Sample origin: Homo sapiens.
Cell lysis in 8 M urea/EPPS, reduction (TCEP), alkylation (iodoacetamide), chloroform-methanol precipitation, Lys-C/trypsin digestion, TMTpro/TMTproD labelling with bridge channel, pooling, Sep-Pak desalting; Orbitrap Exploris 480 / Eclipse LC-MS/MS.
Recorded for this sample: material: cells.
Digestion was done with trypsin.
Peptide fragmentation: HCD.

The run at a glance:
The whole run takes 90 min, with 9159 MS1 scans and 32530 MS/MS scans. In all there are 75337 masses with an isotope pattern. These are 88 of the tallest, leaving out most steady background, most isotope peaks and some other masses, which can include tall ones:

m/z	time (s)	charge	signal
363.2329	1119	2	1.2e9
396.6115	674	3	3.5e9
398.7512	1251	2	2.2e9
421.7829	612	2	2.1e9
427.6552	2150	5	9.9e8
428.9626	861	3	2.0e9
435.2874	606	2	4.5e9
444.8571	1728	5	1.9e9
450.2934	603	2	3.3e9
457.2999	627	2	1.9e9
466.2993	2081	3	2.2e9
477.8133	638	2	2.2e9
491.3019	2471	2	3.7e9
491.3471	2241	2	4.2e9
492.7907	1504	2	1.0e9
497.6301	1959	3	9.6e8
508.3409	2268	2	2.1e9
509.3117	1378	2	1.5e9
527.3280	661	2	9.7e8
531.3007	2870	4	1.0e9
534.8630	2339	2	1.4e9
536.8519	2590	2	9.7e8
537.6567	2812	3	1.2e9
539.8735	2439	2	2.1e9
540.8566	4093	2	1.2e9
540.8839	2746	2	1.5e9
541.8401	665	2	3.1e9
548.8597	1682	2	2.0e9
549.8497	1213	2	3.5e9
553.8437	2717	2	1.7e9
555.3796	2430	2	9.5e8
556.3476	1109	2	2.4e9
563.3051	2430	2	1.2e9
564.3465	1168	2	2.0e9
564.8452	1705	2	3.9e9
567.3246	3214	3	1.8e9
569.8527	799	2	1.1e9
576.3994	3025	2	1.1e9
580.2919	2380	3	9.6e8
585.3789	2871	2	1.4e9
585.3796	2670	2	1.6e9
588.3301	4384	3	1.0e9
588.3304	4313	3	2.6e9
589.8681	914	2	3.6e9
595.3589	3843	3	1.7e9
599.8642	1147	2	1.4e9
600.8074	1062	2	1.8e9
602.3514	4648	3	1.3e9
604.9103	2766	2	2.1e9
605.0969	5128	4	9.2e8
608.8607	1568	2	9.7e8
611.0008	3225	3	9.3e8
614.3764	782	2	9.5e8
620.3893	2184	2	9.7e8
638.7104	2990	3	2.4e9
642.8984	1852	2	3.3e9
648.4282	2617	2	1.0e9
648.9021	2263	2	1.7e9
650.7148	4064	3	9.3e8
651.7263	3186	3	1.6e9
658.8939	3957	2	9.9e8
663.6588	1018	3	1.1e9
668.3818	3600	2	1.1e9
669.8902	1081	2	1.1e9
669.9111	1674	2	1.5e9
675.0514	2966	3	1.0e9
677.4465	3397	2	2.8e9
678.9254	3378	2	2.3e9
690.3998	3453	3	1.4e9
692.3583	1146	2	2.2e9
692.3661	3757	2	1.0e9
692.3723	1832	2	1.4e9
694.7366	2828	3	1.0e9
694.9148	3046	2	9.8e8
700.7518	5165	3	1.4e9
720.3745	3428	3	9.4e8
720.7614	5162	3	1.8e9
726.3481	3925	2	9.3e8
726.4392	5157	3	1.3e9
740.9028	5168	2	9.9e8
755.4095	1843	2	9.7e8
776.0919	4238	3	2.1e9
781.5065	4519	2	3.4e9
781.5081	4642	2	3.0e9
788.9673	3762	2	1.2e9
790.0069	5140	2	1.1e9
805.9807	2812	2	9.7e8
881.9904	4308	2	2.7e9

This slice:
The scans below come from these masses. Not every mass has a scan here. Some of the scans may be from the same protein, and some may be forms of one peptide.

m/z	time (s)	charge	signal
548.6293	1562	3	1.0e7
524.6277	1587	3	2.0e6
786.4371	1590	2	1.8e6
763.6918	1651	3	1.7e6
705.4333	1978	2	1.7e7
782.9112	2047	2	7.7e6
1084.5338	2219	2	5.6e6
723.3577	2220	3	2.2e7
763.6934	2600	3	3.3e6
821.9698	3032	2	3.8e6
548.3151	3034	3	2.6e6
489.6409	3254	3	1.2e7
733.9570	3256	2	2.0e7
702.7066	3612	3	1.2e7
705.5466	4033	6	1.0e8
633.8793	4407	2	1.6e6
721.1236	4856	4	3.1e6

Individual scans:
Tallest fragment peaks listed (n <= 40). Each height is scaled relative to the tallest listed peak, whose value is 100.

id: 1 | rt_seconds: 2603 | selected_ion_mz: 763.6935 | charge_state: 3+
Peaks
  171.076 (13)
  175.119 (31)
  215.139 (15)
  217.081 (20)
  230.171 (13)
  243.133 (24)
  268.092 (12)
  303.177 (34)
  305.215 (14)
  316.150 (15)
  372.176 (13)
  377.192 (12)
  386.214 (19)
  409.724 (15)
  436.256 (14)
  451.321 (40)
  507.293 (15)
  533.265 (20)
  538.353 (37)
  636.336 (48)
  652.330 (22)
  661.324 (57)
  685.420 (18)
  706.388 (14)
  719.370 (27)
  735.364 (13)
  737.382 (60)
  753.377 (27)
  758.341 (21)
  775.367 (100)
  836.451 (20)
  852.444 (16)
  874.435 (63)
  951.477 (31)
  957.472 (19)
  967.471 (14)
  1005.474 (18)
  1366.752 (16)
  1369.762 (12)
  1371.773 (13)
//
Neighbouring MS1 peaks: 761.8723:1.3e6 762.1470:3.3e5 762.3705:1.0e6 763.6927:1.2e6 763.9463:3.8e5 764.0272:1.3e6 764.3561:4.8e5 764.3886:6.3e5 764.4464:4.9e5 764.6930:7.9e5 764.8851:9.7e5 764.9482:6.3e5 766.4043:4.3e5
Fragment assignments: 175.12 is y1 +R, 303.18 is y2 +Q, 533.27 is y4 +TE, 661.32 is y6 +GA, 775.37 is y7 +N, 874.44 is y8 +V, 436.26 is b1 +[+304.2071]-M, 507.29 is b2 +A, 636.34 is b3 +E, 737.38 is b4 +T, 836.45 is b5 +V, 951.48 is b6 +D, 758.34 is y7-NH3, 957.47 is y9-CH4SO, 719.37 is b4-H2O, 217.08 is internal-DT, 316.15 is internal-TVD, 305.22 is cleaved tag
Possible peptides:
- [+304.2071]-MAETVDTSEM[+15.9949]VNGATEQR (prob. 0.80)
- [+304.2071]-M[+15.9949]AETVDTSEMVNGATEQR (prob. 0.15)

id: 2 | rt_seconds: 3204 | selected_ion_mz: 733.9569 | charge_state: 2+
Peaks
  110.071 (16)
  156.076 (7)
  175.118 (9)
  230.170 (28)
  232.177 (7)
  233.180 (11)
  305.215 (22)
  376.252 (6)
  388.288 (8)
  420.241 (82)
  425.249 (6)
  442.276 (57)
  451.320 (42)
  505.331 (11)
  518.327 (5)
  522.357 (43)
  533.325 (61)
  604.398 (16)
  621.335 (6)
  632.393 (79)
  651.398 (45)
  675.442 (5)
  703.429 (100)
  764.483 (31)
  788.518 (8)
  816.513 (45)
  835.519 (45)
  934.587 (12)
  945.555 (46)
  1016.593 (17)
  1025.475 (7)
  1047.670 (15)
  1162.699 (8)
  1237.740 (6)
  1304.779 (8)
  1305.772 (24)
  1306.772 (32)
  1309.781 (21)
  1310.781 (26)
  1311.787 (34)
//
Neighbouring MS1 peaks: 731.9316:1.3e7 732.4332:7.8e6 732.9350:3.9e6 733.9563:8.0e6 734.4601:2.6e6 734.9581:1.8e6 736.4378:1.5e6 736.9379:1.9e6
Fragment assignments: 451.32 is y1 +K[+304.2071], 522.36 is y2 +A, 651.40 is y3 +E, 764.48 is y4 +I, 835.52 is y5 +A, 934.59 is y6 +V, 1047.67 is y7 +L, 420.24 is b1 +[+304.2071]-D, 533.33 is b2 +L, 632.39 is b3 +V, 703.43 is b4 +A, 816.51 is b5 +I, 945.56 is b6 +E, 1016.59 is b7 +A, 505.33 is a2, 604.40 is a3, 788.52 is a5, 305.22 is cleaved tag
Possible peptides:
- [+304.2071]-DLVAIEAK[+304.2071] (prob. 0.99)

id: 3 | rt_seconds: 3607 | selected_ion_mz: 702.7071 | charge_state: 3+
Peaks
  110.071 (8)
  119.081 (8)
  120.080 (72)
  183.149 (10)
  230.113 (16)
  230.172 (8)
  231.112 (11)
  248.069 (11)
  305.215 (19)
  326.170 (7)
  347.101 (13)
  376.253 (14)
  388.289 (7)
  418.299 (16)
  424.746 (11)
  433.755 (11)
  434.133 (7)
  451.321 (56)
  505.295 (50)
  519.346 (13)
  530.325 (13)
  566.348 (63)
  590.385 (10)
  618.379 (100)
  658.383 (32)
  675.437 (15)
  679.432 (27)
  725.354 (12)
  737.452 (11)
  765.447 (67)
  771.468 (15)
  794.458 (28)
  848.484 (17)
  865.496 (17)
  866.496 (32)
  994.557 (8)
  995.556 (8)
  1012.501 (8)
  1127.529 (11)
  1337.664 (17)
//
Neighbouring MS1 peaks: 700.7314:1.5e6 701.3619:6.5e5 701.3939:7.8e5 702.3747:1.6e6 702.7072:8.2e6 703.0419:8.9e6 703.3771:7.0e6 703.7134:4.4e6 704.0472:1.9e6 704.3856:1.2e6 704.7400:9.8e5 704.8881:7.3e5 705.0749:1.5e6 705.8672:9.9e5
Fragment assignments: 451.32 is y1 +K[+304.2071], 566.35 is y2 +D, 679.43 is y3 +L, 794.46 is y4 +D, 865.50 is y5 +A, 376.25 is b1 +[+304.2071]-A, 505.30 is b2 +E, 618.38 is b3 +L, 765.45 is b4 +F, 866.50 is b5 +T, 994.56 is b6 +Q, 848.48 is b5-H2O, 590.39 is a3, 737.45 is a4, 230.11 is internal-TQ, 248.07 is internal-SC[+57.0215], 347.10 is internal-C[+57.0215]AD, 434.13 is internal-SC[+57.0215]AD, 120.08 is Imm-F, 305.22 is cleaved tag, 995.56 is b6 iso1
Possible peptides:
- [+304.2071]-AELFTQSC[+57.0215]ADLDK[+304.2071] (prob. 0.99)

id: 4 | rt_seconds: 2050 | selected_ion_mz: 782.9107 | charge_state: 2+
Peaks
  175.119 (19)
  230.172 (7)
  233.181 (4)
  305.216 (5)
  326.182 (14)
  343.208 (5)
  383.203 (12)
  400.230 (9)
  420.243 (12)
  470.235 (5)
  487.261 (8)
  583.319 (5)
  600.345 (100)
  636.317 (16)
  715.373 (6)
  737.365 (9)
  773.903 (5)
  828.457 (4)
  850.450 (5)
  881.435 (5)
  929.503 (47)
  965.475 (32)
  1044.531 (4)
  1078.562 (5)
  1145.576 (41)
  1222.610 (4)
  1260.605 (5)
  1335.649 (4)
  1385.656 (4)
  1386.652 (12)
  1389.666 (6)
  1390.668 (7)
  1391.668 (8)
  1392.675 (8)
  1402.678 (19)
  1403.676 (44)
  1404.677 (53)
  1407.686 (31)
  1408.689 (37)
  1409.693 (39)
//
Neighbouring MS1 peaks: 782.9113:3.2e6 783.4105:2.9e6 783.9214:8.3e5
Fragment assignments: 175.12 is y1 +R, 343.21 is y3 +PA, 400.23 is y4 +G, 487.26 is y5 +S, 600.35 is y6 +L, 715.37 is y7 +D, 828.46 is y8 +L, 929.50 is y9 +T, 1044.53 is y10 +D, 1145.58 is y11 +T, 420.24 is b1 +[+304.2071]-D, 636.32 is b3 +TD, 737.37 is b4 +T, 850.45 is b5 +L, 965.48 is b6 +D, 1078.56 is b7 +L, 1222.61 is b9 +SG, 326.18 is y3-NH3, 383.20 is y4-NH3, 470.24 is y5-NH3, 583.32 is y6-NH3, 773.90 is precursor-H2O²⁺, 305.22 is cleaved tag
Possible peptides:
- [+304.2071]-DTDTLDLSGPAR (prob. 0.99)

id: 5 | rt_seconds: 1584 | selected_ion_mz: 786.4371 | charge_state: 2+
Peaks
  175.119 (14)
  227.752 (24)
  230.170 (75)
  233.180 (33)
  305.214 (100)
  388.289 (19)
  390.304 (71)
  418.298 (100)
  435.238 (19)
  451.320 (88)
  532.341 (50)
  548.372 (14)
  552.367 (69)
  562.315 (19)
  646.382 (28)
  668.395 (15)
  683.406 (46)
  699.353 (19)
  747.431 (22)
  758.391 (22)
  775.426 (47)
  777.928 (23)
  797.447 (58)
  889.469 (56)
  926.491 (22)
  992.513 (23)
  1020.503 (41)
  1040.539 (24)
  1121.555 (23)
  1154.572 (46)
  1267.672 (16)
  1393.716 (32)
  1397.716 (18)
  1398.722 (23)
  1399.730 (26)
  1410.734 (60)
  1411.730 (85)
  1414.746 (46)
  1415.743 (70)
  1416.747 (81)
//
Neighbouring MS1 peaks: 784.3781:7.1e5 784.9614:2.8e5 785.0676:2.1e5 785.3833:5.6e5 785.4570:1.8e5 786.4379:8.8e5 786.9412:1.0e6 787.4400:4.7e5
Fragment assignments: 451.32 is y1 +K[+304.2071], 552.37 is y2 +T, 683.41 is y3 +M, 797.45 is y4 +N, 926.49 is y5 +E, 1040.54 is y6 +N, 1154.57 is y7 +N, 418.30 is b1 +[+304.2071]-I, 532.34 is b2 +N, 646.38 is b3 +N, 775.43 is b4 +E, 889.47 is b5 +N, 1020.50 is b6 +M, 1121.56 is b7 +T, 390.30 is a1, 747.43 is a4, 992.51 is a6, 777.93 is precursor-NH3²⁺, 305.21 is cleaved tag
Possible peptides:
- [+304.2071]-INNENMTK[+304.2071] (prob. 0.99)

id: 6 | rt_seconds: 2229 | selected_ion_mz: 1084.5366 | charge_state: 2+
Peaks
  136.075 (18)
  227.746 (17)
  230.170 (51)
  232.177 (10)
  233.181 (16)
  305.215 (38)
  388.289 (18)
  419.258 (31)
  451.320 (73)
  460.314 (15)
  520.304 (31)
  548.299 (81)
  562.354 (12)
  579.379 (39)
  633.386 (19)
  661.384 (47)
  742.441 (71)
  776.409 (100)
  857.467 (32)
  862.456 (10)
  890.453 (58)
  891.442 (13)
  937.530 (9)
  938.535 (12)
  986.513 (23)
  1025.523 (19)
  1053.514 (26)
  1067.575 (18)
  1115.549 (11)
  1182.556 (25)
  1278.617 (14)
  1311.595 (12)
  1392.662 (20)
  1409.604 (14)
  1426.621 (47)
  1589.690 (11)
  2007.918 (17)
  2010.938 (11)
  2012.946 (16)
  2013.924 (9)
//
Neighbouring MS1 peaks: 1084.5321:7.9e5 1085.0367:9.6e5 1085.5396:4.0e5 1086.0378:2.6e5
Fragment assignments: 451.32 is y1 +K[+304.2071], 579.38 is y2 +Q, 742.44 is y3 +Y, 857.47 is y4 +D, 986.51 is y5 +E, 1115.55 is y6 +E, 1278.62 is y7 +Y, 1392.66 is y8 +N, 419.26 is b1 +[+304.2071]-N, 548.30 is b2 +E, 661.38 is b3 +I, 776.41 is b4 +D, 890.45 is b5 +N, 1053.51 is b6 +Y, 1182.56 is b7 +E, 1311.60 is b8 +E, 1426.62 is b9 +D, 1589.69 is b10 +Y, 562.35 is y2-NH3, 1409.60 is b9-NH3, 520.30 is a2, 633.39 is a3, 862.46 is a5, 1025.52 is a6, 136.08 is Imm-Y, 305.22 is cleaved tag
Possible peptides:
- [+304.2071]-NEIDNYEEDYQK[+304.2071] (prob. 0.99)

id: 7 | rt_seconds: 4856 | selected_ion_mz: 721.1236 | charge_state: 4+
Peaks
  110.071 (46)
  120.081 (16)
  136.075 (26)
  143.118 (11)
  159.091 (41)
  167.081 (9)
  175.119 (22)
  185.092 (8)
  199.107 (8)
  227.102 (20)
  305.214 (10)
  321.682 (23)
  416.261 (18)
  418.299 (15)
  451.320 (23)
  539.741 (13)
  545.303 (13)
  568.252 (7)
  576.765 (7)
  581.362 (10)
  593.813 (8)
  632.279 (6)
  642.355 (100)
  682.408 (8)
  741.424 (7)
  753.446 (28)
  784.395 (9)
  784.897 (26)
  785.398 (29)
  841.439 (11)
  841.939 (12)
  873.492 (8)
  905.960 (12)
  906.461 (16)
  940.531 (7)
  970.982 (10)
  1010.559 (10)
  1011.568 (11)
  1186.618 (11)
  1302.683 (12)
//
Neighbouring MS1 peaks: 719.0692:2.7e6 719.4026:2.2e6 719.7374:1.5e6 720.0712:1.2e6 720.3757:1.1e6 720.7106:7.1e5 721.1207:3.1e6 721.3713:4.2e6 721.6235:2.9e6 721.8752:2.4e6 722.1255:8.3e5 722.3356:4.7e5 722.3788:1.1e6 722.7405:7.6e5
Fragment assignments: 175.12 is y1 +R, 416.26 is y3 +IQ, 545.30 is y4 +E, 642.36 is y5 +P, 321.68 is y5²⁺, 741.42 is y6 +V, 418.30 is b1 +[+304.2071]-L, 581.36 is b2 +Y, 682.41 is b3 +T, 753.45 is b4 +A, 1010.56 is b6 +WA, 784.40 is b10²⁺, 199.11 is internal-PE-CO, 227.10 is internal-PE, 110.07 is Imm-H, 136.08 is Imm-Y, 159.09 is Imm-W, 305.21 is cleaved tag, 1011.57 is b6 iso1
Possible peptides:
- [+304.2071]-LYTAWAYQHELEETTVPEIQR (prob. 0.99)

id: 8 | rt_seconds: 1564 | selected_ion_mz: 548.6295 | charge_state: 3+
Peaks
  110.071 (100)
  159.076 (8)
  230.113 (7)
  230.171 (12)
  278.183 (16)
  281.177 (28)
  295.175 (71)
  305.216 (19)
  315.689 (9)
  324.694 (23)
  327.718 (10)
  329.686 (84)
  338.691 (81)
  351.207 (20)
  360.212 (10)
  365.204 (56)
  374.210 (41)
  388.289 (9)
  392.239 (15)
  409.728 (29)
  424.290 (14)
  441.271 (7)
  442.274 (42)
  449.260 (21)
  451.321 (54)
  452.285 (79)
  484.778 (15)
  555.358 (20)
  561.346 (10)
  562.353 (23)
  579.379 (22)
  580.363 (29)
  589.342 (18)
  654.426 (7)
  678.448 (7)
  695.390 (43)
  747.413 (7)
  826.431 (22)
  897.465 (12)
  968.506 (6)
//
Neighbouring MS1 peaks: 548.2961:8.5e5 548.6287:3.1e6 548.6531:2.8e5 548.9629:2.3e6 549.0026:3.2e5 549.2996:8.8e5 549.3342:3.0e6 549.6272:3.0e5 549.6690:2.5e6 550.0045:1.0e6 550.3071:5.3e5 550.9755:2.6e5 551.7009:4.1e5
Fragment assignments: 451.32 is y1 +K[+304.2071], 580.36 is y2 +E, 695.39 is y3 +D, 826.43 is y4 +M, 897.47 is y5 +A, 968.51 is y6 +A, 452.29 is b1 +[+304.2071]-F, 589.34 is b2 +H, 295.18 is b2²⁺, 338.69 is b3²⁺ +S, 747.41 is b4 +A, 374.21 is b4²⁺, 409.73 is b5²⁺ +A, 562.35 is y2-H2O, 329.69 is b3-H2O²⁺, 365.20 is b4-H2O²⁺, 424.29 is a1, 561.35 is a2, 159.08 is internal-SA, 230.11 is internal-SAA, 110.07 is Imm-H, 305.22 is cleaved tag
Possible peptides:
- [+304.2071]-FHSAAMDEK[+304.2071] (prob. 0.99)

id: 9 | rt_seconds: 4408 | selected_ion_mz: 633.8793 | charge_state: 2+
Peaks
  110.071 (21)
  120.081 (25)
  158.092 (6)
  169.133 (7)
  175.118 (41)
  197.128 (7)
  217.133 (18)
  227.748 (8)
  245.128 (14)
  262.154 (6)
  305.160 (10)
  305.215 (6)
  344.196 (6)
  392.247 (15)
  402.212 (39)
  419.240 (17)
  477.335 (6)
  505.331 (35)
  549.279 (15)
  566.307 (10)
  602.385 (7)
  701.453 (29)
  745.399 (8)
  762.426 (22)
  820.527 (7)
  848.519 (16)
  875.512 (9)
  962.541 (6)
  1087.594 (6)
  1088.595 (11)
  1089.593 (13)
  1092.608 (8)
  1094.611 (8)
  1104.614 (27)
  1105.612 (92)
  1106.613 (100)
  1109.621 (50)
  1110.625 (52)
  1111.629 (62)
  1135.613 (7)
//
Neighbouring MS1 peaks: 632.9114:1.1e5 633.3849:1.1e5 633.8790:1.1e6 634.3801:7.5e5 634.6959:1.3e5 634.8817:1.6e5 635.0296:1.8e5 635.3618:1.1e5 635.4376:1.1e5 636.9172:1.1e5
Fragment assignments: 175.12 is y1 +R, 419.24 is y3 +PF, 566.31 is y4 +F, 762.43 is y6 +PV, 875.51 is y7 +L, 392.25 is b1 +[+304.2071]-S, 505.33 is b2 +L, 602.39 is b3 +P, 701.45 is b4 +V, 848.52 is b5 +F, 158.09 is y1-NH3, 305.16 is y2-NH3, 402.21 is y3-NH3, 549.28 is y4-NH3, 745.40 is y6-NH3, 477.34 is a2, 820.53 is a5, 344.20 is internal-PVF, 120.08 is Imm-F, 305.22 is cleaved tag
Possible peptides:
- [+304.2071]-SLPVFPFR (prob. 0.99)

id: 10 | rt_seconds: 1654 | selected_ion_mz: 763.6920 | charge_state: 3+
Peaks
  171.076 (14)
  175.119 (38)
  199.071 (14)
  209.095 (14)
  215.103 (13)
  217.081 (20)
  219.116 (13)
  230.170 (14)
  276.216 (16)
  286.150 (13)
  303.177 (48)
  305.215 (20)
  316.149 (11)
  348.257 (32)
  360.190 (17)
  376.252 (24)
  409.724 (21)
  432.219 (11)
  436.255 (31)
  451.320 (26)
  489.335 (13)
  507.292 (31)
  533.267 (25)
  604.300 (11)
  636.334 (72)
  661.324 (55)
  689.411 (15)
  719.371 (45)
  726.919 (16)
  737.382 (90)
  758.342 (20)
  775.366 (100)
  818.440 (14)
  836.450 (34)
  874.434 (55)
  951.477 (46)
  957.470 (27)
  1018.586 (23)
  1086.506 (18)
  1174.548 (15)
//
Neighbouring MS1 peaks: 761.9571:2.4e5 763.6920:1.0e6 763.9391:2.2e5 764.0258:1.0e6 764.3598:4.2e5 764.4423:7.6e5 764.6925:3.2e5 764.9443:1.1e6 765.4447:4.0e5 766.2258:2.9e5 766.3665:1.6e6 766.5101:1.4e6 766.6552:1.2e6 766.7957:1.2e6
Fragment assignments: 175.12 is y1 +R, 303.18 is y2 +Q, 432.22 is y3 +E, 533.27 is y4 +T, 604.30 is y5 +A, 661.32 is y6 +G, 775.37 is y7 +N, 874.43 is y8 +V, 436.26 is b1 +[+304.2071]-M, 507.29 is b2 +A, 636.33 is b3 +E, 737.38 is b4 +T, 836.45 is b5 +V, 951.48 is b6 +D, 286.15 is y2-NH3, 758.34 is y7-NH3, 957.47 is y9-CH4SO, 719.37 is b4-H2O, 818.44 is b5-H2O, 199.07 is internal-DT-H2O, 215.10 is internal-VD, 217.08 is internal-DT, 316.15 is internal-TVD, 305.22 is cleaved tag
Possible peptides:
- [+304.2071]-MAETVDTSEM[+15.9949]VNGATEQR (prob. 0.99)

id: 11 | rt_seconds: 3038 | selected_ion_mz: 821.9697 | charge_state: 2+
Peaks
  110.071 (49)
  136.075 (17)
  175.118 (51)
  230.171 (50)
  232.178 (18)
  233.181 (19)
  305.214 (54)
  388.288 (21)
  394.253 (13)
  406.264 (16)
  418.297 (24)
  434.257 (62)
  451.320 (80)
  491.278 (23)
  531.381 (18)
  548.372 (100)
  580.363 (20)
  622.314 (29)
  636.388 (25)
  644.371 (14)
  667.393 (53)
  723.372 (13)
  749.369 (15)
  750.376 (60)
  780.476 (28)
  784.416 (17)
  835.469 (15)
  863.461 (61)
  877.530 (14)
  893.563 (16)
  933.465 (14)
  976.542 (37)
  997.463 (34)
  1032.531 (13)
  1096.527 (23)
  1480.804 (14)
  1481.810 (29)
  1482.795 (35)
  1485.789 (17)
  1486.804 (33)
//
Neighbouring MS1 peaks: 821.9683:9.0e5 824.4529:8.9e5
Fragment assignments: 451.32 is y1 +K[+304.2071], 580.36 is y2 +E, 667.39 is y3 +S, 780.48 is y4 +I, 893.56 is y5 +L, 434.26 is b1 +[+304.2071]-E, 491.28 is b2 +G, 622.31 is b3 +M, 750.38 is b4 +Q, 863.46 is b5 +L, 976.54 is b6 +I, 406.26 is a1, 835.47 is a5, 305.21 is cleaved tag
Possible peptides:
- [+304.2071]-EGMQLISEK[+304.2071] (prob. 0.99)

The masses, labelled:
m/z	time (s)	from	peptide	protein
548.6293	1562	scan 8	[+304.2071]-FHSAAMDEK[+304.2071]	KNL1
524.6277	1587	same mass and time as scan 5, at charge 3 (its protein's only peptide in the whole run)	[+304.2071]-INNENMTK[+304.2071]	MCM3AP (rests on one peptide)
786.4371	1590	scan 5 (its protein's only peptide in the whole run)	[+304.2071]-INNENMTK[+304.2071]	MCM3AP (rests on one peptide)
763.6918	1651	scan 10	[+304.2071]-MAETVDTSEM[+15.9949]VNGATEQR	SPTBN1
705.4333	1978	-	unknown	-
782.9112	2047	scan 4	[+304.2071]-DTDTLDLSGPAR	DHX16
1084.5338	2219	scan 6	[+304.2071]-NEIDNYEEDYQK[+304.2071]	SPTBN1
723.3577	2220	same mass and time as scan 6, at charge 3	[+304.2071]-NEIDNYEEDYQK[+304.2071]	SPTBN1
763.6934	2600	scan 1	[+304.2071]-MAETVDTSEM[+15.9949]VNGATEQR (site uncertain)	SPTBN1
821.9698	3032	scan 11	[+304.2071]-EGMQLISEK[+304.2071]	SPTBN1
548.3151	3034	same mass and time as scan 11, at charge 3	[+304.2071]-EGMQLISEK[+304.2071]	SPTBN1
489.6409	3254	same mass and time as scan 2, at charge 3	[+304.2071]-DLVAIEAK[+304.2071]	SPTBN1
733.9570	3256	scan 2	[+304.2071]-DLVAIEAK[+304.2071]	SPTBN1
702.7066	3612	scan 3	[+304.2071]-AELFTQSC[+57.0215]ADLDK[+304.2071]	SPTBN1
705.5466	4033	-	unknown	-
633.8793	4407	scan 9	[+304.2071]-SLPVFPFR	DHX16
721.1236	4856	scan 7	[+304.2071]-LYTAWAYQHELEETTVPEIQR	DHX16

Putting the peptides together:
- Scans 1, 2, 3, 6, 10 and 11: 5 peptides of Spectrin beta chain, non-erythrocytic 1 (SPTBN1, Q01082). These scans cover residues 1004-1011, 1109-1120, 1336-1344, 1382-1394 and 2141-2158 of its 2364 residues.
- Scans 4, 7 and 9: 3 peptides of Pre-mRNA-splicing factor ATP-dependent RNA helicase DHX16 (DHX16, O60231). These scans cover residues 49-60, 398-405 and 737-757 of its 1041 residues.